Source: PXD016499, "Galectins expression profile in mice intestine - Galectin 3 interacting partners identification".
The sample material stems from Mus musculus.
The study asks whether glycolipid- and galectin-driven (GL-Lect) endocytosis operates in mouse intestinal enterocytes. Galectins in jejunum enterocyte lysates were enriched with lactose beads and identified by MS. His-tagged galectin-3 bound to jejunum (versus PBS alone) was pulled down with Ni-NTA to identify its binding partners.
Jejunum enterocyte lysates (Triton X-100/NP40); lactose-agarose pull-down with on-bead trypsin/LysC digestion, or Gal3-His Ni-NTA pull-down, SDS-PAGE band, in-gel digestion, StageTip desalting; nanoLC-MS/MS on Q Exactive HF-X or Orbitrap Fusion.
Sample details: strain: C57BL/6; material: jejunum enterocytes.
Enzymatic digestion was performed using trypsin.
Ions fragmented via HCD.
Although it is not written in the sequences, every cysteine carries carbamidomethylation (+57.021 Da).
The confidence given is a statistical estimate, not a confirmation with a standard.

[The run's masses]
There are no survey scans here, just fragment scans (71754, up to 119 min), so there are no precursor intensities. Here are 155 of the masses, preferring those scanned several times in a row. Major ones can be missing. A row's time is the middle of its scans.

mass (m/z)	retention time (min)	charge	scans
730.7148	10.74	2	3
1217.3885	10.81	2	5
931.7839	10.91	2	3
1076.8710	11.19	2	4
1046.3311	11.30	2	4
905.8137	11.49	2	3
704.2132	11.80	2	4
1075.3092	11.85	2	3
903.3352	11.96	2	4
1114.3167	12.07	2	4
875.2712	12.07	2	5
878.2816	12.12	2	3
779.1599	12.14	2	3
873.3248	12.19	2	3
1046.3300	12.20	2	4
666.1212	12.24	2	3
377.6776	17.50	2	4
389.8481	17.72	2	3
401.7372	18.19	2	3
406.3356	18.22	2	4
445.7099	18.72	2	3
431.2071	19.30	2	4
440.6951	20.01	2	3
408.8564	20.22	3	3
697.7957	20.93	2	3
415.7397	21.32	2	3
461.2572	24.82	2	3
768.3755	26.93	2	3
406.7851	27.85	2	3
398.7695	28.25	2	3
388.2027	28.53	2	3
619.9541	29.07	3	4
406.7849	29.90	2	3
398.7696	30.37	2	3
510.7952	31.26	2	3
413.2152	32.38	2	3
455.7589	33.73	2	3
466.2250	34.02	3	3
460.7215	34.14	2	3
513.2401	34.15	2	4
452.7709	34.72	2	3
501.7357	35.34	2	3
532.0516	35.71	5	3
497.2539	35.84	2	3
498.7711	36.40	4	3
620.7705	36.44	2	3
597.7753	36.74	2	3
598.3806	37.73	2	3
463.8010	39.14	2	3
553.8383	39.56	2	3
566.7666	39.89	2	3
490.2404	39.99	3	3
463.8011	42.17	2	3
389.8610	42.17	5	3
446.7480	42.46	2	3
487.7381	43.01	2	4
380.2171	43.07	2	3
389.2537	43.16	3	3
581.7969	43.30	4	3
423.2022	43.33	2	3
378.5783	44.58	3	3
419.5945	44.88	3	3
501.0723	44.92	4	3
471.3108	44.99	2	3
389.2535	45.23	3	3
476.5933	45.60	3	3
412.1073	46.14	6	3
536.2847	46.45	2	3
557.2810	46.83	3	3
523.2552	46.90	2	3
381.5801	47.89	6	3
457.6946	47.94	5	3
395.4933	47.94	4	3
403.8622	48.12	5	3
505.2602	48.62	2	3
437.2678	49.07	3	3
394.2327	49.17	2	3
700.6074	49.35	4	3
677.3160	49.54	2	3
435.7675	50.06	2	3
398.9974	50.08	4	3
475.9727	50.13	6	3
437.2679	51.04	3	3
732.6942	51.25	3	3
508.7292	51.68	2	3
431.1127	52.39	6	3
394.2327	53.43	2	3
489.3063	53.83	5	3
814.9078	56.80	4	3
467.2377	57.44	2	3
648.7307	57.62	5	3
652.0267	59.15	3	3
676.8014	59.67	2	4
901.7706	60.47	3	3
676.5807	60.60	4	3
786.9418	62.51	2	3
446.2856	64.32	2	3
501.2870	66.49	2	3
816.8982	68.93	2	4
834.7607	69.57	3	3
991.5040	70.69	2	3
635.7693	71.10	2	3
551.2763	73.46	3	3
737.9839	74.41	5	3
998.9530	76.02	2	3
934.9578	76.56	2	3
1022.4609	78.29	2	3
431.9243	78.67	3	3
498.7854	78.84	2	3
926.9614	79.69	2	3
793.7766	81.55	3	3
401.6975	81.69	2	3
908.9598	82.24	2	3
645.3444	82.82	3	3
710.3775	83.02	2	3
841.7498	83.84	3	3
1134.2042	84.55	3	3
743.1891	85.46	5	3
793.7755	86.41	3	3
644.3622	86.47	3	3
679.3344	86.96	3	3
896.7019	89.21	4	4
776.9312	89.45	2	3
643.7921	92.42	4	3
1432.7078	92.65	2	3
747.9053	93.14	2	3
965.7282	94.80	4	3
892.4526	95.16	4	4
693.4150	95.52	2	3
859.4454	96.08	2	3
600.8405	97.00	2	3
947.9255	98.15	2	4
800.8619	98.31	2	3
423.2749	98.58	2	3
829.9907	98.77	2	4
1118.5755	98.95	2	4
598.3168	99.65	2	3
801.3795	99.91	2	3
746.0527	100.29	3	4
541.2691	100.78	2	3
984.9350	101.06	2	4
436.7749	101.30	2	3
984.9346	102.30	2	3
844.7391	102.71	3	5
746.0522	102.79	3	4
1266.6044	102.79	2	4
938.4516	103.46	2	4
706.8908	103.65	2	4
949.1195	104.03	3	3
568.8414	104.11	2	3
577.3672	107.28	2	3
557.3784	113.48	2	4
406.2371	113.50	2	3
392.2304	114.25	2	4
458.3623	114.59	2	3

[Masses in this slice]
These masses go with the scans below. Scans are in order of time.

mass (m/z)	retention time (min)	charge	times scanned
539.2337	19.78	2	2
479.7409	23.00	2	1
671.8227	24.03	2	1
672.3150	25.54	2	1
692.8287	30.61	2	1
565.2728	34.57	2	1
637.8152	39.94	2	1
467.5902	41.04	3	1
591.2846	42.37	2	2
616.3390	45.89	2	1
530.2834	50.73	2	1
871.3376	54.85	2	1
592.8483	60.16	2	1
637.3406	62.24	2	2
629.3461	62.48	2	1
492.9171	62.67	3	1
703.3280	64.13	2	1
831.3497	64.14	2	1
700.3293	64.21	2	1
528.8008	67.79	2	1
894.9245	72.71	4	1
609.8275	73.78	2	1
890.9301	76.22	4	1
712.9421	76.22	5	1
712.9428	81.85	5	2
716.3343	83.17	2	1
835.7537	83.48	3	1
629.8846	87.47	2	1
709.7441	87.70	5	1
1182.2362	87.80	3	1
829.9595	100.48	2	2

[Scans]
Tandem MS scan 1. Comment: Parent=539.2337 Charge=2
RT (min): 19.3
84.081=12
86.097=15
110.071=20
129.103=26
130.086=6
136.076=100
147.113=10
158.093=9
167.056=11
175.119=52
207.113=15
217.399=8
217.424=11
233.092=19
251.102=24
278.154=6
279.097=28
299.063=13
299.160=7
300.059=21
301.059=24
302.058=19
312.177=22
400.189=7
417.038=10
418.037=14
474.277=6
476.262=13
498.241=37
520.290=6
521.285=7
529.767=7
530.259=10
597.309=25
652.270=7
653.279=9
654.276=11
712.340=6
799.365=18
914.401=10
First choice: YDSDVGEHR
Estimated confidence: 0.99
Peak identities:
84.081=12 (none)
86.097=15 (none)
110.071=20 (imm H)
129.103=26 (none)
130.086=6 (none)
136.076=100 (imm Y)
147.113=10 (none)
158.093=9 (y1-NH3)
167.056=11 (none)
175.119=52 (y1)
207.113=15 (none)
217.399=8 (none)
217.424=11 (none)
233.092=19 (none)
251.102=24 (a2)
278.154=6 (none)
279.097=28 (b2)
299.063=13 (none)
299.160=7 (y5++)
300.059=21 (none)
301.059=24 (none)
302.058=19 (none)
312.177=22 (y2)
400.189=7 (y7++)
417.038=10 (none)
418.037=14 (none)
474.277=6 (none)
476.262=13 (none)
498.241=37 (y4)
520.290=6 (none)
521.285=7 (none)
529.767=7 (none)
530.259=10 (none)
597.309=25 (y5)
652.270=7 (none)
653.279=9 (none)
654.276=11 (none)
712.340=6 (y6)
799.365=18 (y7)
914.401=10 (y8)

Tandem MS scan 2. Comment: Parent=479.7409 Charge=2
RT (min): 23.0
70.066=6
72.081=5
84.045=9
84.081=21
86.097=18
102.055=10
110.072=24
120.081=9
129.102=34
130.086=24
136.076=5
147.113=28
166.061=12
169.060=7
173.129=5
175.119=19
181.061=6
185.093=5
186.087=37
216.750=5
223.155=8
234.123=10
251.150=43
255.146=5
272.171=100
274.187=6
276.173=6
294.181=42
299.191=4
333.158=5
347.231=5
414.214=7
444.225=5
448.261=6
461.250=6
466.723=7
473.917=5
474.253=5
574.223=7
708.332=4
First choice: LHYGTDPR
Estimated confidence: 0.95
Peak identities:
70.066=6 (imm P)
72.081=5 (none)
84.045=9 (none)
84.081=21 (none)
86.097=18 (imm L/I)
102.055=10 (none)
110.072=24 (imm H)
120.081=9 (none)
129.102=34 (none)
130.086=24 (none)
136.076=5 (imm Y)
147.113=28 (none)
166.061=12 (none)
169.060=7 (none)
173.129=5 (none)
175.119=19 (y1)
181.061=6 (none)
185.093=5 (none)
186.087=37 (none)
216.750=5 (none)
223.155=8 (a2)
234.123=10 (none)
251.150=43 (b2)
255.146=5 (y2-NH3)
272.171=100 (y2)
274.187=6 (none)
276.173=6 (none)
294.181=42 (none)
299.191=4 (none)
333.158=5 (none)
347.231=5 (none)
414.214=7 (b3)
444.225=5 (none)
448.261=6 (none)
461.250=6 (none)
466.723=7 (none)
473.917=5 (none)
474.253=5 (none)
574.223=7 (none)
708.332=4 (y6)

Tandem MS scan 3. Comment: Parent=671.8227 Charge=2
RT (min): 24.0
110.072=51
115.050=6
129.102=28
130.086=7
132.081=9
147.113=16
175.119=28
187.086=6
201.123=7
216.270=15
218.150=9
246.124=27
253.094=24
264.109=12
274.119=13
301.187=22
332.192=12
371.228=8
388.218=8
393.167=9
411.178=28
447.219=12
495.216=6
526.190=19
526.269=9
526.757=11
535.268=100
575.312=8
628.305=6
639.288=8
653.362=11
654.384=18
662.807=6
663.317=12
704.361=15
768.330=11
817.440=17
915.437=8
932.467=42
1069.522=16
First choice: SWHDIEKDNAK
Estimated confidence: 0.99
Peak identities:
110.072=51 (imm H)
115.050=6 (none)
129.102=28 (y1-H2O)
130.086=7 (y1-NH3)
132.081=9 (none)
147.113=16 (y1)
175.119=28 (none)
187.086=6 (none)
201.123=7 (y2-NH3)
216.270=15 (none)
218.150=9 (y2)
246.124=27 (a2)
253.094=24 (internal-HD)
264.109=12 (none)
274.119=13 (b2)
301.187=22 (none)
332.192=12 (y3)
371.228=8 (internal-IEK)
388.218=8 (none)
393.167=9 (b3-H2O)
411.178=28 (b3)
447.219=12 (y4)
495.216=6 (internal-HDIE)
526.190=19 (none)
526.269=9 (none)
526.757=11 (y9-NH3++)
535.268=100 (y9++)
575.312=8 (y5)
628.305=6 (y10++)
639.288=8 (b5)
653.362=11 (none)
654.384=18 (none)
662.807=6 (none)
663.317=12 (none)
704.361=15 (y6)
768.330=11 (b6)
817.440=17 (y7)
915.437=8 (y8-NH3)
932.467=42 (y8)
1069.522=16 (y9)

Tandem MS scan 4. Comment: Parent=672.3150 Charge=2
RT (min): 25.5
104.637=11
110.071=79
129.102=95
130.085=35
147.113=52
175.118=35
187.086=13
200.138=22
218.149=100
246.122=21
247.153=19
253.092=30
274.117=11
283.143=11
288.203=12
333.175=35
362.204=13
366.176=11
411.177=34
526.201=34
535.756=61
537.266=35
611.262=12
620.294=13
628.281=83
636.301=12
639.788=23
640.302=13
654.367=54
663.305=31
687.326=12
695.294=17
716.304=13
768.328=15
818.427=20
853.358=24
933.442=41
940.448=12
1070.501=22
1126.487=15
Against scan 3, this peptide measures about 0.98 Da heavier. The peaks in common include that scan's b2, b3, b6, y1 and y2. Shifted by that mass, divided by the ion's charge: scan 3's y3 to 333.175, y7 to 818.427, y8 to 933.442, y9 to 1070.501, y9++ to 535.756.
First choice: SWHDIEKDN[+0.9840]AK
Estimated confidence: 0.99
Peak identities:
104.637=11 (none)
110.071=79 (imm H)
129.102=95 (y1-H2O)
130.085=35 (y1-NH3)
147.113=52 (y1)
175.118=35 (none)
187.086=13 (none)
200.138=22 (y2-H2O)
218.149=100 (y2)
246.122=21 (a2)
247.153=19 (none)
253.092=30 (internal-HD)
274.117=11 (b2)
283.143=11 (none)
288.203=12 (none)
333.175=35 (y3)
362.204=13 (none)
366.176=11 (internal-HDI)
411.177=34 (b3)
526.201=34 (b4)
535.756=61 (y9++)
537.266=35 (none)
611.262=12 (none)
620.294=13 (y10-NH3++)
628.281=83 (none)
636.301=12 (none)
639.788=23 (none)
640.302=13 (none)
654.367=54 (none)
663.305=31 (p-H2O++)
687.326=12 (y6-H2O)
695.294=17 (none)
716.304=13 (none)
768.328=15 (b6)
818.427=20 (y7)
853.358=24 (none)
933.442=41 (y8)
940.448=12 (none)
1070.501=22 (y9)
1126.487=15 (b9)

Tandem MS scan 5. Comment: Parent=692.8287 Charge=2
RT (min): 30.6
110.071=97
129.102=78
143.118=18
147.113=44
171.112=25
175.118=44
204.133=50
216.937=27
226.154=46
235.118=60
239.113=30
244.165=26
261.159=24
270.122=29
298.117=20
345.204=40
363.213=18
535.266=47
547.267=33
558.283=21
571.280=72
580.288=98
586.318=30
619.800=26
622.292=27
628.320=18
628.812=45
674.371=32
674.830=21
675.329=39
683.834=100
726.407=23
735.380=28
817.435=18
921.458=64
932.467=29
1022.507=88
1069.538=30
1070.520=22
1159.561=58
First choice: [+42.0106]-SWHDIEKDNAK
Estimated confidence: 0.30
Peak identities:
110.071=97 (imm H)
129.102=78 (y1-H2O)
143.118=18 (none)
147.113=44 (y1)
171.112=25 (none)
175.118=44 (none)
204.133=50 (none)
216.937=27 (none)
226.154=46 (none)
235.118=60 (none)
239.113=30 (none)
244.165=26 (none)
261.159=24 (none)
270.122=29 (none)
298.117=20 (b2-H2O)
345.204=40 (none)
363.213=18 (none)
535.266=47 (y9++)
547.267=33 (none)
558.283=21 (y5-NH3)
571.280=72 (none)
580.288=98 (none)
586.318=30 (none)
619.800=26 (none)
622.292=27 (none)
628.320=18 (none)
628.812=45 (none)
674.371=32 (none)
674.830=21 (none)
675.329=39 (none)
683.834=100 (none)
726.407=23 (none)
735.380=28 (none)
817.435=18 (y7)
921.458=64 (none)
932.467=29 (y8)
1022.507=88 (none)
1069.538=30 (none)
1070.520=22 (none)
1159.561=58 (none)

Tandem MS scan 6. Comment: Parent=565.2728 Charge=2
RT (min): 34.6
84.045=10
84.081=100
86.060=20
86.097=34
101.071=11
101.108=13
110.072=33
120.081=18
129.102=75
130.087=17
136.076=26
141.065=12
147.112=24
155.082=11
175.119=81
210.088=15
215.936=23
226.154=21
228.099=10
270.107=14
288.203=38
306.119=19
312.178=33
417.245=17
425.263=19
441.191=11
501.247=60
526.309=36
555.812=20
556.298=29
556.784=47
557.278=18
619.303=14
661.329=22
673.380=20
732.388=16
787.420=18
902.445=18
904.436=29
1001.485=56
First choice: [+42.0106]-ANDNFTIHR
Estimated confidence: 0.85
Peak identities:
84.045=10 (none)
84.081=100 (none)
86.060=20 (a1)
86.097=34 (imm L/I)
101.071=11 (none)
101.108=13 (none)
110.072=33 (imm H)
120.081=18 (imm F)
129.102=75 (none)
130.087=17 (none)
136.076=26 (none)
141.065=12 (none)
147.112=24 (none)
155.082=11 (none)
175.119=81 (y1)
210.088=15 (b2-H2O)
215.936=23 (none)
226.154=21 (none)
228.099=10 (b2)
270.107=14 (none)
288.203=38 (none)
306.119=19 (none)
312.178=33 (y2)
417.245=17 (none)
425.263=19 (y3)
441.191=11 (none)
501.247=60 (none)
526.309=36 (y4)
555.812=20 (none)
556.298=29 (none)
556.784=47 (none)
557.278=18 (none)
619.303=14 (none)
661.329=22 (none)
673.380=20 (y5)
732.388=16 (none)
787.420=18 (y6)
902.445=18 (y7)
904.436=29 (none)
1001.485=56 (none)

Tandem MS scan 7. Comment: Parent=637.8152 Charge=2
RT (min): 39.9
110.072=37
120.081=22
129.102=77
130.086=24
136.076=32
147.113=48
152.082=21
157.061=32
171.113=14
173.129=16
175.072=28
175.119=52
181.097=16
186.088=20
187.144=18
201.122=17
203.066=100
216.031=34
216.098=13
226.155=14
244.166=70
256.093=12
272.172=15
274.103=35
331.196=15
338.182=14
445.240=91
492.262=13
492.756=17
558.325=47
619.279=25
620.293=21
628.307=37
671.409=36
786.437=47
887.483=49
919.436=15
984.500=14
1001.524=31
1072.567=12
First choice: SDANTDLIGGSPK
Estimated confidence: 0.99
Peak identities:
110.072=37 (none)
120.081=22 (none)
129.102=77 (y1-H2O)
130.086=24 (y1-NH3)
136.076=32 (none)
147.113=48 (y1)
152.082=21 (none)
157.061=32 (none)
171.113=14 (internal-IG)
173.129=16 (none)
175.072=28 (a2)
175.119=52 (none)
181.097=16 (none)
186.088=20 (internal-AN)
187.144=18 (none)
201.122=17 (none)
203.066=100 (b2)
216.031=34 (none)
216.098=13 (internal-NT)
226.155=14 (y2-H2O)
244.166=70 (y2)
256.093=12 (b3-H2O)
272.172=15 (none)
274.103=35 (b3)
331.196=15 (y3)
338.182=14 (none)
445.240=91 (y5)
492.262=13 (y10-H2O++)
492.756=17 (y10-NH3++)
558.325=47 (y6)
619.279=25 (none)
620.293=21 (none)
628.307=37 (none)
671.409=36 (y7)
786.437=47 (y8)
887.483=49 (y9)
919.436=15 (none)
984.500=14 (y10-NH3)
1001.524=31 (y10)
1072.567=12 (y11)

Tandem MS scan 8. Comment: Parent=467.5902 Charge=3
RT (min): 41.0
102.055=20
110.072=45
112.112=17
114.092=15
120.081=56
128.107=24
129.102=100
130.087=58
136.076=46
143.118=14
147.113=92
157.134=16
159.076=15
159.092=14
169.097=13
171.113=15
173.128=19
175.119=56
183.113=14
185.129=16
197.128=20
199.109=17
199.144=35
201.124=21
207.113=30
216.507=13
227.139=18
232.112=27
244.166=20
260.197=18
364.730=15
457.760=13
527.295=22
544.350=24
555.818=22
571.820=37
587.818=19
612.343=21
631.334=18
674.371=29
First choice: [+26.0157]-ISVREPM[+15.9949]QTGIK
Estimated confidence: 0.35
Peak identities:
102.055=20 (imm E)
110.072=45 (none)
112.112=17 (a1)
114.092=15 (none)
120.081=56 (none)
128.107=24 (none)
129.102=100 (y1-H2O)
130.087=58 (y1-NH3)
136.076=46 (none)
143.118=14 (none)
147.113=92 (y1)
157.134=16 (none)
159.076=15 (none)
159.092=14 (none)
169.097=13 (none)
171.113=15 (none)
173.128=19 (none)
175.119=56 (none)
183.113=14 (none)
185.129=16 (none)
197.128=20 (none)
199.109=17 (none)
199.144=35 (a2)
201.124=21 (y4-NH3++)
207.113=30 (none)
216.507=13 (none)
227.139=18 (b2)
232.112=27 (none)
244.166=20 (none)
260.197=18 (y2)
364.730=15 (none)
457.760=13 (none)
527.295=22 (none)
544.350=24 (none)
555.818=22 (y10-CH4SO++)
571.820=37 (none)
587.818=19 (y10++)
612.343=21 (none)
631.334=18 (y11++)
674.371=29 (none)

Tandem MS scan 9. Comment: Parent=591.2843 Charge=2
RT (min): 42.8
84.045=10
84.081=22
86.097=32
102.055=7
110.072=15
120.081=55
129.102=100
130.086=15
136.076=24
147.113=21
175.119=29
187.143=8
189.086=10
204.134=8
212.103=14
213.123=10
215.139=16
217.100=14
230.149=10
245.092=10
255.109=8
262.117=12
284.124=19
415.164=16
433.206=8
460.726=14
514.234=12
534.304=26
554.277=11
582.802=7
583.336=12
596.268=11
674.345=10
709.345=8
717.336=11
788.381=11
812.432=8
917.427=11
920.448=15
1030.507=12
First choice: FNPNLYNDGK
Estimated confidence: 0.99
Peak identities:
84.045=10 (none)
84.081=22 (imm K-NH3)
86.097=32 (imm L/I)
102.055=7 (none)
110.072=15 (none)
120.081=55 (imm F)
129.102=100 (y1-H2O)
130.086=15 (y1-NH3)
136.076=24 (imm Y)
147.113=21 (y1)
175.119=29 (none)
187.143=8 (none)
189.086=10 (none)
204.134=8 (y2)
212.103=14 (none)
213.123=10 (none)
215.139=16 (none)
217.100=14 (none)
230.149=10 (none)
245.092=10 (b2-NH3)
255.109=8 (none)
262.117=12 (b2)
284.124=19 (none)
415.164=16 (none)
433.206=8 (y4)
460.726=14 (y8++)
514.234=12 (none)
534.304=26 (none)
554.277=11 (none)
582.802=7 (none)
583.336=12 (none)
596.268=11 (y5)
674.345=10 (none)
709.345=8 (y6)
717.336=11 (none)
788.381=11 (none)
812.432=8 (none)
917.427=11 (none)
920.448=15 (y8)
1030.507=12 (none)
Probably mixed in: TKPADMVIEAYGHGQR/3 at m/z 591.63, with y1 (175.119); b2 (230.149); y5 (554.277); y7 (788.381); y8 (917.427); y9 (1030.507)

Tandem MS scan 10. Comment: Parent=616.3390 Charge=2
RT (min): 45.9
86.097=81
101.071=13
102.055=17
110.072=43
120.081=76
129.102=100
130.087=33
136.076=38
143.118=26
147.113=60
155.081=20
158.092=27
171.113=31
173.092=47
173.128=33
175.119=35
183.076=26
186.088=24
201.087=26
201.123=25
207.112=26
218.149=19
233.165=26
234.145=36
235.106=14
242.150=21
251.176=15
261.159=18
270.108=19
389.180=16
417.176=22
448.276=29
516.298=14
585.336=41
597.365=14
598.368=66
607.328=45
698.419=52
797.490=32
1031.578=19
First choice: EASFVLHTISK
Estimated confidence: 0.99
Peak identities:
86.097=81 (imm L/I)
101.071=13 (none)
102.055=17 (a1)
110.072=43 (imm H)
120.081=76 (imm F)
129.102=100 (y1-H2O)
130.087=33 (y1-NH3)
136.076=38 (none)
143.118=26 (none)
147.113=60 (y1)
155.081=20 (none)
158.092=27 (none)
171.113=31 (none)
173.092=47 (a2)
173.128=33 (internal-IS-CO)
175.119=35 (none)
183.076=26 (b2-H2O)
186.088=24 (none)
201.087=26 (b2)
201.123=25 (internal-IS)
207.112=26 (internal-SF-CO)
218.149=19 (none)
233.165=26 (none)
234.145=36 (y2)
235.106=14 (internal-SF)
242.150=21 (none)
251.176=15 (none)
261.159=18 (none)
270.108=19 (b3-H2O)
389.180=16 (none)
417.176=22 (b4-H2O)
448.276=29 (y4)
516.298=14 (y9++)
585.336=41 (y5)
597.365=14 (none)
598.368=66 (none)
607.328=45 (p-H2O++)
698.419=52 (y6)
797.490=32 (y7)
1031.578=19 (none)

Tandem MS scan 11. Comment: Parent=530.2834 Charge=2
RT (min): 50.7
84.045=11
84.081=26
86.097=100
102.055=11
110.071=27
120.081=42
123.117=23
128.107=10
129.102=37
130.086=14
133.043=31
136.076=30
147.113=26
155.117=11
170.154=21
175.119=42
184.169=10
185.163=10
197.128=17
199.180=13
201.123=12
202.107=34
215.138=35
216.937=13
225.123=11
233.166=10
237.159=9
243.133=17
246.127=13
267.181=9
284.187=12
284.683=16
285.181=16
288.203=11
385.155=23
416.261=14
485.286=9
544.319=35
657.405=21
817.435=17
First choice: ELCIQQLR
Estimated confidence: 0.99
Peak identities:
84.045=11 (imm E-H2O)
84.081=26 (none)
86.097=100 (imm L/I)
102.055=11 (a1)
110.071=27 (none)
120.081=42 (none)
123.117=23 (none)
128.107=10 (none)
129.102=37 (none)
130.086=14 (none)
133.043=31 (imm C(cam))
136.076=30 (none)
147.113=26 (none)
155.117=11 (none)
170.154=21 (none)
175.119=42 (y1)
184.169=10 (none)
185.163=10 (none)
197.128=17 (none)
199.180=13 (none)
201.123=12 (none)
202.107=34 (none)
215.138=35 (a2)
216.937=13 (none)
225.123=11 (b2-H2O)
233.166=10 (none)
237.159=9 (none)
243.133=17 (b2)
246.127=13 (none)
267.181=9 (none)
284.187=12 (none)
284.683=16 (none)
285.181=16 (none)
288.203=11 (y2)
385.155=23 (b3-H2O)
416.261=14 (y3)
485.286=9 (none)
544.319=35 (y4)
657.405=21 (y5)
817.435=17 (y6)

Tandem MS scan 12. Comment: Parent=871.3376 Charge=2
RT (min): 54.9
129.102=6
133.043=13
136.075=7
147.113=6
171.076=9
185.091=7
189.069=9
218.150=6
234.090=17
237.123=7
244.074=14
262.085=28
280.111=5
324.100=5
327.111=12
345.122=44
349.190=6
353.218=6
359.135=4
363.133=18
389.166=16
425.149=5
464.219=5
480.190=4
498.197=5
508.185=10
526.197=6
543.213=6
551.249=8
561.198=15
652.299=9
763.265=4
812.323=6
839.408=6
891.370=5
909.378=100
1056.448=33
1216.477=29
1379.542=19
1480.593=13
First choice: CTTYCFPCTSDMAK
Estimated confidence: 0.99
Peak identities:
129.102=6 (y1-H2O)
133.043=13 (a1)
136.075=7 (imm Y)
147.113=6 (y1)
171.076=9 (none)
185.091=7 (none)
189.069=9 (none)
218.150=6 (y2)
234.090=17 (a2)
237.123=7 (none)
244.074=14 (b2-H2O)
262.085=28 (b2)
280.111=5 (none)
324.100=5 (internal-YC)
327.111=12 (none)
345.122=44 (b3-H2O)
349.190=6 (y3)
353.218=6 (none)
359.135=4 (internal-PCT)
363.133=18 (b3)
389.166=16 (none)
425.149=5 (internal-TYC)
464.219=5 (y4)
480.190=4 (none)
498.197=5 (none)
508.185=10 (b4-H2O)
526.197=6 (b4)
543.213=6 (none)
551.249=8 (y5)
561.198=15 (internal-PCTSD)
652.299=9 (y6)
763.265=4 (none)
812.323=6 (y7)
839.408=6 (none)
891.370=5 (y8-H2O)
909.378=100 (y8)
1056.448=33 (y9)
1216.477=29 (y10)
1379.542=19 (y11)
1480.593=13 (y12)

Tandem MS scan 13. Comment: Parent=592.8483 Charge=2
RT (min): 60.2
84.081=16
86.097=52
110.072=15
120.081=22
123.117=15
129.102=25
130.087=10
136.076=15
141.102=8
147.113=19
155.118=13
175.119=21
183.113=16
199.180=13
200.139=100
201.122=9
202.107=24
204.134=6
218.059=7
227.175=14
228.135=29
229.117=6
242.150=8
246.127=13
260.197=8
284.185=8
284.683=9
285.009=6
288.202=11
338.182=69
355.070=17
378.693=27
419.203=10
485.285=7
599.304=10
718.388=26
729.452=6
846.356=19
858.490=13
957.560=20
First choice: NIVEEQLVLK
Estimated confidence: 0.99
Peak identities:
84.081=16 (imm K-NH3)
86.097=52 (imm L/I)
110.072=15 (none)
120.081=22 (none)
123.117=15 (none)
129.102=25 (y1-H2O)
130.087=10 (y1-NH3)
136.076=15 (none)
141.102=8 (none)
147.113=19 (y1)
155.118=13 (none)
175.119=21 (none)
183.113=16 (none)
199.180=13 (none)
200.139=100 (a2)
201.122=9 (none)
202.107=24 (none)
204.134=6 (none)
218.059=7 (none)
227.175=14 (none)
228.135=29 (b2)
229.117=6 (none)
242.150=8 (none)
246.127=13 (none)
260.197=8 (y2)
284.185=8 (none)
284.683=9 (none)
285.009=6 (none)
288.202=11 (none)
338.182=69 (none)
355.070=17 (none)
378.693=27 (none)
419.203=10 (none)
485.285=7 (none)
599.304=10 (none)
718.388=26 (none)
729.452=6 (y6)
846.356=19 (none)
858.490=13 (y7)
957.560=20 (y8)

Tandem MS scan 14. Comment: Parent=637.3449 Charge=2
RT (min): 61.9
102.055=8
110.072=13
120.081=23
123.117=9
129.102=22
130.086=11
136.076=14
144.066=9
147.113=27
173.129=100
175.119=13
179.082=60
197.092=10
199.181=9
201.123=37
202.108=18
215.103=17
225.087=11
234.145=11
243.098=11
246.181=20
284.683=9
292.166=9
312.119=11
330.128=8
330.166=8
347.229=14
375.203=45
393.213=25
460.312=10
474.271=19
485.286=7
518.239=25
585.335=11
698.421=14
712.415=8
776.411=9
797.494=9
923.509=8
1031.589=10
Compared with scan 10, the neutral mass is about 42.01 Da heavier. Shared peaks include that scan's y1, y2, y5, y6 and y7. Moved by the same mass: scan 10's b2 to 243.098.
First choice: [+42.0106]-EASFVLHTISK
Estimated confidence: 0.65
Peak identities:
102.055=8 (imm E)
110.072=13 (imm H)
120.081=23 (imm F)
123.117=9 (none)
129.102=22 (y1-H2O)
130.086=11 (y1-NH3)
136.076=14 (none)
144.066=9 (a1)
147.113=27 (y1)
173.129=100 (none)
175.119=13 (none)
179.082=60 (none)
197.092=10 (none)
199.181=9 (none)
201.123=37 (none)
202.108=18 (none)
215.103=17 (a2)
225.087=11 (b2-H2O)
234.145=11 (y2)
243.098=11 (b2)
246.181=20 (none)
284.683=9 (none)
292.166=9 (none)
312.119=11 (b3-H2O)
330.128=8 (b3)
330.166=8 (none)
347.229=14 (y3)
375.203=45 (none)
393.213=25 (none)
460.312=10 (none)
474.271=19 (none)
485.286=7 (none)
518.239=25 (none)
585.335=11 (y5)
698.421=14 (y6)
712.415=8 (none)
776.411=9 (none)
797.494=9 (y7)
923.509=8 (none)
1031.589=10 (y9)

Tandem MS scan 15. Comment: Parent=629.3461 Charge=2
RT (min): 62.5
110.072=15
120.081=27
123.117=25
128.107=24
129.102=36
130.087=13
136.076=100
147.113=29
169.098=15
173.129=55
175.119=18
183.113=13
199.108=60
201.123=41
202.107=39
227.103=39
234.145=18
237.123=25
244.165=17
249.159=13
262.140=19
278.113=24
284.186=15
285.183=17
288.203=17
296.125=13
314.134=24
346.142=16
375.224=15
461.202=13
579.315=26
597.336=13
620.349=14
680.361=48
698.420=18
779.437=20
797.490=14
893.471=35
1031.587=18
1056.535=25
Against scan 10, this peptide measures about 26.01 Da heavier. Shared peaks include that scan's y1, y2, y6 and y7. Shifted by that mass: scan 10's b2 to 227.103.
First choice: [+26.0157]-EASFVLHTISK
Estimated confidence: 0.85
Peak identities:
110.072=15 (imm H)
120.081=27 (imm F)
123.117=25 (none)
128.107=24 (none)
129.102=36 (y1-H2O)
130.087=13 (y1-NH3)
136.076=100 (none)
147.113=29 (y1)
169.098=15 (none)
173.129=55 (none)
175.119=18 (none)
183.113=13 (none)
199.108=60 (a2)
201.123=41 (none)
202.107=39 (none)
227.103=39 (b2)
234.145=18 (y2)
237.123=25 (none)
244.165=17 (none)
249.159=13 (none)
262.140=19 (none)
278.113=24 (none)
284.186=15 (none)
285.183=17 (none)
288.203=17 (none)
296.125=13 (b3-H2O)
314.134=24 (b3)
346.142=16 (none)
375.224=15 (none)
461.202=13 (b4)
579.315=26 (none)
597.336=13 (none)
620.349=14 (none)
680.361=48 (none)
698.420=18 (y6)
779.437=20 (none)
797.490=14 (y7)
893.471=35 (none)
1031.587=18 (y9)
1056.535=25 (none)

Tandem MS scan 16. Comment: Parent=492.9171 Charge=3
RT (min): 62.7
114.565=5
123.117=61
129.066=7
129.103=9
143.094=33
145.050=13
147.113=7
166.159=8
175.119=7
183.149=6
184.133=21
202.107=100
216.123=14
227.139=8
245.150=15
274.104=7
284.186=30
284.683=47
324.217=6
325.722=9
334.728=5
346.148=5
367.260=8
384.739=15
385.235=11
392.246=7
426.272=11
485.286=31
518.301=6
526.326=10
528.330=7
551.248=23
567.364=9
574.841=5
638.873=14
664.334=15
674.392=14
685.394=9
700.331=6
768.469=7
First choice: GDKDIGNIISDAMK
Estimated confidence: 0.85
Peak identities:
114.565=5 (none)
123.117=61 (none)
129.066=7 (none)
129.103=9 (y1-H2O)
143.094=33 (none)
145.050=13 (none)
147.113=7 (y1)
166.159=8 (none)
175.119=7 (none)
183.149=6 (none)
184.133=21 (none)
202.107=100 (none)
216.123=14 (none)
227.139=8 (none)
245.150=15 (none)
274.104=7 (none)
284.186=30 (none)
284.683=47 (none)
324.217=6 (none)
325.722=9 (none)
334.728=5 (none)
346.148=5 (none)
367.260=8 (none)
384.739=15 (none)
385.235=11 (none)
392.246=7 (none)
426.272=11 (none)
485.286=31 (none)
518.301=6 (none)
526.326=10 (none)
528.330=7 (none)
551.248=23 (y5)
567.364=9 (none)
574.841=5 (none)
638.873=14 (none)
664.334=15 (y6)
674.392=14 (none)
685.394=9 (none)
700.331=6 (b7)
768.469=7 (none)

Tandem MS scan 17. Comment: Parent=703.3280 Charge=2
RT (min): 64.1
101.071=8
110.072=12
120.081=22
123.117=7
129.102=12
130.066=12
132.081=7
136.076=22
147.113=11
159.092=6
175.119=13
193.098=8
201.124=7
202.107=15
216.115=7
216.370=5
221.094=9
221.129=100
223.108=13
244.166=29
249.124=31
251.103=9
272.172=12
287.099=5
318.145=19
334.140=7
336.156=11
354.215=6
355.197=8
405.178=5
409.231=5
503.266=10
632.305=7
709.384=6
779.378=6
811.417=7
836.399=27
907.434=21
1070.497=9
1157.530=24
First choice: TFSYAGFEMQPK
Estimated confidence: 0.99
Peak identities:
101.071=8 (imm Q)
110.072=12 (none)
120.081=22 (imm F)
123.117=7 (none)
129.102=12 (y1-H2O)
130.066=12 (none)
132.081=7 (none)
136.076=22 (imm Y)
147.113=11 (y1)
159.092=6 (none)
175.119=13 (none)
193.098=8 (none)
201.124=7 (none)
202.107=15 (none)
216.115=7 (none)
216.370=5 (none)
221.094=9 (none)
221.129=100 (a2)
223.108=13 (internal-SY-CO)
244.166=29 (y2)
249.124=31 (b2)
251.103=9 (internal-SY)
272.172=12 (none)
287.099=5 (none)
318.145=19 (b3-H2O)
334.140=7 (internal-GFE)
336.156=11 (b3)
354.215=6 (y3-H2O)
355.197=8 (y3-NH3)
405.178=5 (internal-AGFE)
409.231=5 (none)
503.266=10 (y4)
632.305=7 (y5)
709.384=6 (none)
779.378=6 (y6)
811.417=7 (none)
836.399=27 (y7)
907.434=21 (y8)
1070.497=9 (y9)
1157.530=24 (y10)

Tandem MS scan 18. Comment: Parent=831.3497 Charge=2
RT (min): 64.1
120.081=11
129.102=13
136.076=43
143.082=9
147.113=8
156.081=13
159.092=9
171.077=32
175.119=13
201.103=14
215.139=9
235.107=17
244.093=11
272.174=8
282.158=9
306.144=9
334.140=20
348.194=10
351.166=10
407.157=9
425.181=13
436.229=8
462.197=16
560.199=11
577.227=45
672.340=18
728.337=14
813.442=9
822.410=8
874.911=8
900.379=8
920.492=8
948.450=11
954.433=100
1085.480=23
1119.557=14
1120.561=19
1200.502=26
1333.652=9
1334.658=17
First choice: [+26.0157]-SGYQDMPEYENFR
Estimated confidence: 0.85
Peak identities:
120.081=11 (imm F)
129.102=13 (none)
136.076=43 (imm Y)
143.082=9 (a2)
147.113=8 (none)
156.081=13 (none)
159.092=9 (none)
171.077=32 (b2)
175.119=13 (y1)
201.103=14 (none)
215.139=9 (none)
235.107=17 (none)
244.093=11 (internal-QD)
272.174=8 (none)
282.158=9 (none)
306.144=9 (a3)
334.140=20 (b3)
348.194=10 (none)
351.166=10 (none)
407.157=9 (internal-YQD)
425.181=13 (none)
436.229=8 (y3)
462.197=16 (b4)
560.199=11 (b5-NH3)
577.227=45 (b5)
672.340=18 (none)
728.337=14 (y5)
813.442=9 (none)
822.410=8 (none)
874.911=8 (none)
900.379=8 (none)
920.492=8 (none)
948.450=11 (none)
954.433=100 (y7)
1085.480=23 (y8)
1119.557=14 (none)
1120.561=19 (none)
1200.502=26 (y9)
1333.652=9 (none)
1334.658=17 (none)

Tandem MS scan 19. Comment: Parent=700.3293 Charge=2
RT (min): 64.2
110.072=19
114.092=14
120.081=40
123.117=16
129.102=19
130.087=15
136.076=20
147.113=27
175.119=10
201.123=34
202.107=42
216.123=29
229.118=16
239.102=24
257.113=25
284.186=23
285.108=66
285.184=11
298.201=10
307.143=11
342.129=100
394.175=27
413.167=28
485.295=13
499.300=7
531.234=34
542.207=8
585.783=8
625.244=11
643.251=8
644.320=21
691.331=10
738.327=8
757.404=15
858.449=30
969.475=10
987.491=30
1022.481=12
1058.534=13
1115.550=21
First choice: DPEAEEPLWASR
Estimated confidence: 0.90
Peak identities:
110.072=19 (none)
114.092=14 (none)
120.081=40 (none)
123.117=16 (none)
129.102=19 (none)
130.087=15 (none)
136.076=20 (none)
147.113=27 (none)
175.119=10 (y1)
201.123=34 (none)
202.107=42 (none)
216.123=29 (none)
229.118=16 (none)
239.102=24 (none)
257.113=25 (none)
284.186=23 (none)
285.108=66 (none)
285.184=11 (none)
298.201=10 (none)
307.143=11 (none)
342.129=100 (b3)
394.175=27 (none)
413.167=28 (b4)
485.295=13 (none)
499.300=7 (none)
531.234=34 (none)
542.207=8 (b5)
585.783=8 (y10-NH3++)
625.244=11 (none)
643.251=8 (none)
644.320=21 (none)
691.331=10 (p-H2O++)
738.327=8 (none)
757.404=15 (none)
858.449=30 (y7)
969.475=10 (y8-H2O)
987.491=30 (y8)
1022.481=12 (none)
1058.534=13 (y9)
1115.550=21 (none)

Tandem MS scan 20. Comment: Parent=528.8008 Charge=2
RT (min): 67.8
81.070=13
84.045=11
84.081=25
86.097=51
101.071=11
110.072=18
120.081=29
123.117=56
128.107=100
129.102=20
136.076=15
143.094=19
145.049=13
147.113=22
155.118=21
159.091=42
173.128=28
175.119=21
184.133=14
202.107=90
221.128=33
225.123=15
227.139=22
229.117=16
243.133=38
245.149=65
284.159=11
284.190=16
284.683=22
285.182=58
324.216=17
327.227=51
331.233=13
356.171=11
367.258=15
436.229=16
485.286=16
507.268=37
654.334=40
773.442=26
First choice: none found

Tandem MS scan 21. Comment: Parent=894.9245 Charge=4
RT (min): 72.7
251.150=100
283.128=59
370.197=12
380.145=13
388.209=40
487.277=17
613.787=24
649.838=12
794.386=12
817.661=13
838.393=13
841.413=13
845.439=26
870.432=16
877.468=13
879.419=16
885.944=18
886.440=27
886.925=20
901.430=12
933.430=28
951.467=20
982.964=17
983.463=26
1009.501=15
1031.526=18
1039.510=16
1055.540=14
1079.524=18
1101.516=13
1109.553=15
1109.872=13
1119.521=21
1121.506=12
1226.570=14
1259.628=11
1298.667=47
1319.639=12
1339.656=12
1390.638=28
First choice: DVMQNHLLQM[+15.9949]LCLVAM[+15.9949]EKPATTGSDDVRDEK
Estimated confidence: 0.90
Peak identities:
251.150=100 (none)
283.128=59 (none)
370.197=12 (none)
380.145=13 (none)
388.209=40 (none)
487.277=17 (none)
613.787=24 (b10++)
649.838=12 (none)
794.386=12 (none)
817.661=13 (none)
838.393=13 (b7)
841.413=13 (none)
845.439=26 (none)
870.432=16 (none)
877.468=13 (none)
879.419=16 (none)
885.944=18 (none)
886.440=27 (none)
886.925=20 (none)
901.430=12 (y17-CH4SO++)
933.430=28 (y17++)
951.467=20 (b8)
982.964=17 (y18++)
983.463=26 (y18++ M+1)
1009.501=15 (none)
1031.526=18 (none)
1039.510=16 (y19++)
1055.540=14 (none)
1079.524=18 (b9)
1101.516=13 (none)
1109.553=15 (none)
1109.872=13 (none)
1119.521=21 (y20++)
1121.506=12 (y10)
1226.570=14 (b10)
1259.628=11 (none)
1298.667=47 (none)
1319.639=12 (none)
1339.656=12 (b11)
1390.638=28 (y13)

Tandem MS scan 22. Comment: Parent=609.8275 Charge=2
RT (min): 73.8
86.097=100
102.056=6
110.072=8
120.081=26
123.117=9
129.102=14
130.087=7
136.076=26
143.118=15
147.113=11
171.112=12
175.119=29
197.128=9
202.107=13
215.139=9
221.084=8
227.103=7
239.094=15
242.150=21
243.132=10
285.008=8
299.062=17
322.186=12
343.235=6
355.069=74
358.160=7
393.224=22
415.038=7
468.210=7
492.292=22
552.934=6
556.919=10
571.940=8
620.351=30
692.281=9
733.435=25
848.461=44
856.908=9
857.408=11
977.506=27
First choice: QIEVYKSHSK
Estimated confidence: 0.40
Other possibilities: IQPISKDDFR - 0.05
More than one peptide fits the precursor and some of the fragments.
Peak identities, assuming the first:
86.097=100 (imm L/I)
102.056=6 (imm E)
110.072=8 (imm H)
120.081=26 (none)
123.117=9 (none)
129.102=14 (y1-H2O)
130.087=7 (y1-NH3)
136.076=26 (imm Y)
143.118=15 (none)
147.113=11 (y1)
171.112=12 (none)
175.119=29 (none)
197.128=9 (none)
202.107=13 (none)
215.139=9 (none)
221.084=8 (none)
227.103=7 (none)
239.094=15 (none)
242.150=21 (b2)
243.132=10 (none)
285.008=8 (none)
299.062=17 (none)
322.186=12 (none)
343.235=6 (none)
355.069=74 (none)
358.160=7 (none)
393.224=22 (none)
415.038=7 (none)
468.210=7 (none)
492.292=22 (none)
552.934=6 (none)
556.919=10 (none)
571.940=8 (none)
620.351=30 (none)
692.281=9 (none)
733.435=25 (none)
848.461=44 (b7)
856.908=9 (none)
857.408=11 (none)
977.506=27 (y8)

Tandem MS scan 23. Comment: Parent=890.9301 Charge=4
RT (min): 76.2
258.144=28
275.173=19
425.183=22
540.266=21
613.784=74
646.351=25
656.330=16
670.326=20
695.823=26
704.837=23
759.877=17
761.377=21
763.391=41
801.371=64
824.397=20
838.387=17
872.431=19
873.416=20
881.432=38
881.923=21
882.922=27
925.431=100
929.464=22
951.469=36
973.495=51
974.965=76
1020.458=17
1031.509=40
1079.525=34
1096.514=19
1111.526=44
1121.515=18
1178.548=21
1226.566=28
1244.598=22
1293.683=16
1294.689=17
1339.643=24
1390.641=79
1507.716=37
Relative to scan 21, the neutral mass is about 15.98 Da lighter. The peaks in common include scan 21's b7, b8, b9, b10, b10++, b11, y10 and y13. Shifted by that mass, divided by the ion's charge: that scan's y17++ to 925.431, y18++ to 974.965, y19++ to 1031.509, y20++ to 1111.526.
First choice: DVMQNHLLQM[+15.9949]LCLVAMEKPATTGSDDVRDEK
Estimated confidence: 0.99
Peak identities:
258.144=28 (y2-H2O)
275.173=19 (none)
425.183=22 (none)
540.266=21 (b9++)
613.784=74 (b10++)
646.351=25 (y5)
656.330=16 (none)
670.326=20 (b11++)
695.823=26 (y13++)
704.837=23 (none)
759.877=17 (y14++)
761.377=21 (y6)
763.391=41 (none)
801.371=64 (none)
824.397=20 (y15++)
838.387=17 (b7)
872.431=19 (none)
873.416=20 (none)
881.432=38 (none)
881.923=21 (none)
882.922=27 (b15-H2O++)
925.431=100 (y17++)
929.464=22 (none)
951.469=36 (b8)
973.495=51 (none)
974.965=76 (y18++)
1020.458=17 (y9)
1031.509=40 (y19++)
1079.525=34 (b9)
1096.514=19 (none)
1111.526=44 (y20++)
1121.515=18 (y10)
1178.548=21 (none)
1226.566=28 (b10)
1244.598=22 (none)
1293.683=16 (none)
1294.689=17 (none)
1339.643=24 (b11)
1390.641=79 (y13)
1507.716=37 (b27++)

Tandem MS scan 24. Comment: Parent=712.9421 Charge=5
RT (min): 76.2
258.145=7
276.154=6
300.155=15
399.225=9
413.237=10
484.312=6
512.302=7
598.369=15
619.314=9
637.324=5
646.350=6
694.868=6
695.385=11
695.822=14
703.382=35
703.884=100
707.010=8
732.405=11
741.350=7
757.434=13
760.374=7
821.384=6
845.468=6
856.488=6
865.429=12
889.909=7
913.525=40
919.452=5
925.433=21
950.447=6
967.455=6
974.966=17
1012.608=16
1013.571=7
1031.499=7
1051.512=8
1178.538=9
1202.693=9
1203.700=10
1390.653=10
Same neutral mass as scan 23, at another charge and at about the same time. A modification may sit on another residue here, which would move the fragments between the two sites. The peaks in common include scan 23's y5, y13, y13++, y17++, y18++ and y19++.
First choice: DVM[+15.9949]QNHLLQMLCLVAMEKPATTGSDDVRDEK
Estimated confidence: 0.70
Other possibilities: DVMQNHLLQM[+15.9949]LCLVAMEKPATTGSDDVRDEK - 0.20
Too few site-determining ions to place the modification firmly.
Peak identities, assuming the first:
258.145=7 (y2-H2O)
276.154=6 (y2)
300.155=15 (none)
399.225=9 (none)
413.237=10 (none)
484.312=6 (none)
512.302=7 (none)
598.369=15 (none)
619.314=9 (none)
637.324=5 (none)
646.350=6 (y5)
694.868=6 (none)
695.385=11 (none)
695.822=14 (y13++)
703.382=35 (none)
703.884=100 (none)
707.010=8 (none)
732.405=11 (none)
741.350=7 (y20+++)
757.434=13 (none)
760.374=7 (none)
821.384=6 (none)
845.468=6 (none)
856.488=6 (none)
865.429=12 (none)
889.909=7 (y16++)
913.525=40 (none)
919.452=5 (none)
925.433=21 (y17++)
950.447=6 (b8-NH3)
967.455=6 (b8)
974.966=17 (y18++)
1012.608=16 (none)
1013.571=7 (none)
1031.499=7 (y19++)
1051.512=8 (none)
1178.538=9 (none)
1202.693=9 (none)
1203.700=10 (none)
1390.653=10 (y13)
Probably mixed in: IGELVGVLVNHFK/2 at m/z 712.92, with b3 (300.155); b4 (413.237); b5 (512.302); y6 (757.434); y8 (913.525)

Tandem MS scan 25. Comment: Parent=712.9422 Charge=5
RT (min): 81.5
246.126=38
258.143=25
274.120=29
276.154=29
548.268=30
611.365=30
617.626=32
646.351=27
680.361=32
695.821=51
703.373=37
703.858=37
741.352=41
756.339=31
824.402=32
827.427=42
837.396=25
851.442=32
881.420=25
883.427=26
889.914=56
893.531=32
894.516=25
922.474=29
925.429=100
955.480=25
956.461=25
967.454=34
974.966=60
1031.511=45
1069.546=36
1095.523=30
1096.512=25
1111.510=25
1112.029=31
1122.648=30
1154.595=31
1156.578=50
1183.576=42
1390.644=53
The same neutral mass as scan 23, in a different charge state, but 5 min later. A modification may sit on another residue here, which would move the fragments between the two sites. The peaks in common include scan 23's y5, y13, y13++, y15++, y17++, y18++, y19++ and y20++.
First choice: DVM[+15.9949]QNHLLQMLCLVAMEKPATTGSDDVRDEK
Estimated confidence: 0.90
Peak identities:
246.126=38 (internal-LC-CO)
258.143=25 (y2-H2O)
274.120=29 (internal-LC)
276.154=29 (y2)
548.268=30 (b9++)
611.365=30 (none)
617.626=32 (none)
646.351=27 (y5)
680.361=32 (none)
695.821=51 (y13++)
703.373=37 (none)
703.858=37 (none)
741.352=41 (y20+++)
756.339=31 (none)
824.402=32 (y15++)
827.427=42 (none)
837.396=25 (none)
851.442=32 (none)
881.420=25 (none)
883.427=26 (b15-NH3++)
889.914=56 (y16++)
893.531=32 (none)
894.516=25 (none)
922.474=29 (none)
925.429=100 (y17++)
955.480=25 (none)
956.461=25 (none)
967.454=34 (b8)
974.966=60 (y18++)
1031.511=45 (y19++)
1069.546=36 (none)
1095.523=30 (b9)
1096.512=25 (none)
1111.510=25 (y20++)
1112.029=31 (none)
1122.648=30 (none)
1154.595=31 (none)
1156.578=50 (none)
1183.576=42 (none)
1390.644=53 (y13)

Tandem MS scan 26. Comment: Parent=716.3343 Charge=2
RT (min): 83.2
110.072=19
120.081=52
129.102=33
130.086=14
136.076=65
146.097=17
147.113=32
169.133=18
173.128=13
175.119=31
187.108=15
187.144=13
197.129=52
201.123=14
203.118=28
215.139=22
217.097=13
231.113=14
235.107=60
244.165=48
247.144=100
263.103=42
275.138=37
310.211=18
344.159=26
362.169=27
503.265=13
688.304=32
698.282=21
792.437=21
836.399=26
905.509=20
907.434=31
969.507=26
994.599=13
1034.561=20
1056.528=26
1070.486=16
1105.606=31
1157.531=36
Compared with scan 17, this peptide measures about 26.01 Da heavier. The peaks in common include that scan's y1, y2, y4, y7, y8, y9 and y10. Shifted by that mass: scan 17's b2 to 275.138, b3 to 362.169.
First choice: [+26.0157]-TFSYAGFEMQPK
Estimated confidence: 0.50
Peak identities:
110.072=19 (none)
120.081=52 (imm F)
129.102=33 (y1-H2O)
130.086=14 (y1-NH3)
136.076=65 (imm Y)
146.097=17 (none)
147.113=32 (y1)
169.133=18 (none)
173.128=13 (none)
175.119=31 (none)
187.108=15 (none)
187.144=13 (none)
197.129=52 (none)
201.123=14 (none)
203.118=28 (none)
215.139=22 (none)
217.097=13 (internal-FS-H2O)
231.113=14 (none)
235.107=60 (internal-FS)
244.165=48 (y2)
247.144=100 (a2)
263.103=42 (none)
275.138=37 (b2)
310.211=18 (none)
344.159=26 (b3-H2O)
362.169=27 (b3)
503.265=13 (y4)
688.304=32 (none)
698.282=21 (none)
792.437=21 (none)
836.399=26 (y7)
905.509=20 (none)
907.434=31 (y8)
969.507=26 (none)
994.599=13 (none)
1034.561=20 (none)
1056.528=26 (none)
1070.486=16 (y9)
1105.606=31 (none)
1157.531=36 (y10)

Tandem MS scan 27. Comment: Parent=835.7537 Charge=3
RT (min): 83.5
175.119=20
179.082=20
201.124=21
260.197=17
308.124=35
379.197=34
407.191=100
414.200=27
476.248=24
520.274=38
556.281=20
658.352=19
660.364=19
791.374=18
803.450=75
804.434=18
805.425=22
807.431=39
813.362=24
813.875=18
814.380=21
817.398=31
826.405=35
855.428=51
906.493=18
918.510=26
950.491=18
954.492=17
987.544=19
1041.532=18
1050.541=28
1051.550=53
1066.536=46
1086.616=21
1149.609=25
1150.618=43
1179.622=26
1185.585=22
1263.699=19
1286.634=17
First choice: unknown

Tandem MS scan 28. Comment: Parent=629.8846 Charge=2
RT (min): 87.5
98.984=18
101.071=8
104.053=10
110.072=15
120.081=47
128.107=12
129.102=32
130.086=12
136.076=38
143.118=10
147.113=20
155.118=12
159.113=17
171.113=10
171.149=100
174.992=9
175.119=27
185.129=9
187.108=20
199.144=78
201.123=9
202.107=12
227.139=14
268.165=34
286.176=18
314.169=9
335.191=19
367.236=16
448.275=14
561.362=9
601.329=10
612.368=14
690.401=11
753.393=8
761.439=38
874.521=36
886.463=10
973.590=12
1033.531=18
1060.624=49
First choice: VVSVIAELLSTK
Estimated confidence: 0.99
Peak identities:
98.984=18 (none)
101.071=8 (none)
104.053=10 (none)
110.072=15 (none)
120.081=47 (none)
128.107=12 (none)
129.102=32 (y1-H2O)
130.086=12 (y1-NH3)
136.076=38 (none)
143.118=10 (none)
147.113=20 (y1)
155.118=12 (none)
159.113=17 (internal-VS-CO)
171.113=10 (none)
171.149=100 (a2)
174.992=9 (none)
175.119=27 (none)
185.129=9 (internal-IA)
187.108=20 (internal-VS)
199.144=78 (b2)
201.123=9 (internal-LS)
202.107=12 (none)
227.139=14 (none)
268.165=34 (b3-H2O)
286.176=18 (b3)
314.169=9 (internal-IAE)
335.191=19 (y3)
367.236=16 (b4-H2O)
448.275=14 (y4)
561.362=9 (y5)
601.329=10 (none)
612.368=14 (none)
690.401=11 (y6)
753.393=8 (none)
761.439=38 (y7)
874.521=36 (y8)
886.463=10 (none)
973.590=12 (y9)
1033.531=18 (none)
1060.624=49 (y10)

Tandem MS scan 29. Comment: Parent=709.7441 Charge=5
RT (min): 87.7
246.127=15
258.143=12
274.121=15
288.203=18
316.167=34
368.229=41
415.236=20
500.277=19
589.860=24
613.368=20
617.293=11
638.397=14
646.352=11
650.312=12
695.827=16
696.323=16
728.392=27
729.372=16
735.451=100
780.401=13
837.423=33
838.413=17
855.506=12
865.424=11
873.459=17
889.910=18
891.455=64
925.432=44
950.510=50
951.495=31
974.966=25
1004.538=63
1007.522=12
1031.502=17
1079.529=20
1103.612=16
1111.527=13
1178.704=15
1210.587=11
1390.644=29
Relative to scan 25, this peptide measures about 15.99 Da lighter. The peaks in common include scan 25's y5, y13, y13++, y16++, y17++, y18++, y19++ and y20++. Shifted by that mass: that scan's b9 to 1079.529.
First choice: DVMQNHLLQMLCLVAMEKPATTGSDDVRDEK
Estimated confidence: 0.90
Peak identities:
246.127=15 (none)
258.143=12 (y2-H2O)
274.121=15 (none)
288.203=18 (none)
316.167=34 (none)
368.229=41 (none)
415.236=20 (internal-LVAM)
500.277=19 (none)
589.860=24 (none)
613.368=20 (none)
617.293=11 (y17+++)
638.397=14 (none)
646.352=11 (y5)
650.312=12 (y18+++)
695.827=16 (y13++)
696.323=16 (y13++ M+1)
728.392=27 (none)
729.372=16 (none)
735.451=100 (none)
780.401=13 (none)
837.423=33 (none)
838.413=17 (none)
855.506=12 (none)
865.424=11 (y23+++)
873.459=17 (none)
889.910=18 (y16++)
891.455=64 (none)
925.432=44 (y17++)
950.510=50 (none)
951.495=31 (none)
974.966=25 (y18++)
1004.538=63 (none)
1007.522=12 (none)
1031.502=17 (y19++)
1079.529=20 (b9)
1103.612=16 (none)
1111.527=13 (y20++)
1178.704=15 (none)
1210.587=11 (b10)
1390.644=29 (y13)

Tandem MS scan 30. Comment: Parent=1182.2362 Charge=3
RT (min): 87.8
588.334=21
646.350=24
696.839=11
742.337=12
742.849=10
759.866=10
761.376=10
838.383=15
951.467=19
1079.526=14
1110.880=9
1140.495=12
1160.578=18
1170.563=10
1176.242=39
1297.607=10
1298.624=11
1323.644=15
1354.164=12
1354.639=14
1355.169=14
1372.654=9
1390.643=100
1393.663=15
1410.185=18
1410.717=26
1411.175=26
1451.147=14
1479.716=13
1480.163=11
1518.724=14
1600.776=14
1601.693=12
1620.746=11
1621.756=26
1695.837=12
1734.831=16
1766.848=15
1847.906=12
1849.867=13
Same neutral mass as scan 29, at another charge and at about the same time. Shared peaks include that scan's b9, y5 and y13.
First choice: DVMQNHLLQMLCLVAMEKPATTGSDDVRDEK
Estimated confidence: 0.90
Peak identities:
588.334=21 (none)
646.350=24 (y5)
696.839=11 (none)
742.337=12 (b12++)
742.849=10 (none)
759.866=10 (y14++)
761.376=10 (y6)
838.383=15 (b7)
951.467=19 (b8)
1079.526=14 (b9)
1110.880=9 (none)
1140.495=12 (none)
1160.578=18 (none)
1170.563=10 (none)
1176.242=39 (p-H2O+++)
1297.607=10 (y23++)
1298.624=11 (none)
1323.644=15 (b11)
1354.164=12 (y24++)
1354.639=14 (none)
1355.169=14 (none)
1372.654=9 (y13-H2O)
1390.643=100 (y13)
1393.663=15 (none)
1410.185=18 (none)
1410.717=26 (y25++)
1411.175=26 (none)
1451.147=14 (none)
1479.716=13 (none)
1480.163=11 (none)
1518.724=14 (y14)
1600.776=14 (none)
1601.693=12 (none)
1620.746=11 (none)
1621.756=26 (none)
1695.837=12 (b14)
1734.831=16 (none)
1766.848=15 (b15)
1847.906=12 (none)
1849.867=13 (y17)

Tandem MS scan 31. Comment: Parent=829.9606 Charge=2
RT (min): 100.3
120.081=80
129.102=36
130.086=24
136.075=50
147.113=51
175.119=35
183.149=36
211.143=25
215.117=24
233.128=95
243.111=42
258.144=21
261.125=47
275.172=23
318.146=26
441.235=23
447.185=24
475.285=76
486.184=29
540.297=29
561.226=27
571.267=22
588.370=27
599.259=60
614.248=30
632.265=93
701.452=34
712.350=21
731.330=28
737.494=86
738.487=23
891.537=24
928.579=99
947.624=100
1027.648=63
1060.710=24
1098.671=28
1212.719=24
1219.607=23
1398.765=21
First choice: [+42.0106]-AFGENAVVQLISLQK
Estimated confidence: 0.85
Peak identities:
120.081=80 (imm F)
129.102=36 (y1-H2O)
130.086=24 (y1-NH3)
136.075=50 (none)
147.113=51 (y1)
175.119=35 (none)
183.149=36 (none)
211.143=25 (none)
215.117=24 (none)
233.128=95 (a2)
243.111=42 (b2-H2O)
258.144=21 (y2-NH3)
261.125=47 (b2)
275.172=23 (y2)
318.146=26 (b3)
441.235=23 (none)
447.185=24 (b4)
475.285=76 (y4)
486.184=29 (none)
540.297=29 (none)
561.226=27 (b5)
571.267=22 (none)
588.370=27 (y5)
599.259=60 (none)
614.248=30 (b6-H2O)
632.265=93 (b6)
701.452=34 (y6)
712.350=21 (none)
731.330=28 (b7)
737.494=86 (none)
738.487=23 (none)
891.537=24 (none)
928.579=99 (y8)
947.624=100 (none)
1027.648=63 (y9)
1060.710=24 (none)
1098.671=28 (y10)
1212.719=24 (y11)
1219.607=23 (none)
1398.765=21 (none)

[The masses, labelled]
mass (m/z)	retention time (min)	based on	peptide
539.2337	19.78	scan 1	YDSDVGEHR
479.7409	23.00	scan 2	LHYGTDPR
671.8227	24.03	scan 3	SWHDIEKDNAK
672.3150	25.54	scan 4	SWHDIEKDN[+0.9840]AK
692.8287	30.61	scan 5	[+42.0106]-SWHDIEKDNAK (only a guess)
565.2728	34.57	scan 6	[+42.0106]-ANDNFTIHR
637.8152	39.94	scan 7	SDANTDLIGGSPK
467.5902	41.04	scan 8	[+26.0157]-ISVREPM[+15.9949]QTGIK (only a guess)
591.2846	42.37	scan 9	FNPNLYNDGK
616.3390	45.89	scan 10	EASFVLHTISK
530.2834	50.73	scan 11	ELCIQQLR
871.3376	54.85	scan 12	CTTYCFPCTSDMAK
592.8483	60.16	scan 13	NIVEEQLVLK
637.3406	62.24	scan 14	[+42.0106]-EASFVLHTISK (uncertain)
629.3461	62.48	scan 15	[+26.0157]-EASFVLHTISK
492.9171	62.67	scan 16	GDKDIGNIISDAMK
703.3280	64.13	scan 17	TFSYAGFEMQPK
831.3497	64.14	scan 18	[+26.0157]-SGYQDMPEYENFR
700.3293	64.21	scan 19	DPEAEEPLWASR
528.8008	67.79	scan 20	unknown
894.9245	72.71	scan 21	DVMQNHLLQM[+15.9949]LCLVAM[+15.9949]EKPATTGSDDVRDEK
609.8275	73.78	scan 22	QIEVYKSHSK (only a guess)
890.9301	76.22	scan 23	DVMQNHLLQM[+15.9949]LCLVAMEKPATTGSDDVRDEK
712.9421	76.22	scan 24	DVM[+15.9949]QNHLLQMLCLVAMEKPATTGSDDVRDEK (site uncertain)
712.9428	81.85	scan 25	DVM[+15.9949]QNHLLQMLCLVAMEKPATTGSDDVRDEK
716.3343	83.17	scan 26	[+26.0157]-TFSYAGFEMQPK (uncertain)
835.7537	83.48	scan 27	unknown
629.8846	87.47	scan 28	VVSVIAELLSTK
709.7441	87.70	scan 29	DVMQNHLLQMLCLVAMEKPATTGSDDVRDEK
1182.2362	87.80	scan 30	DVMQNHLLQMLCLVAMEKPATTGSDDVRDEK
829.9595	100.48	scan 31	[+42.0106]-AFGENAVVQLISLQK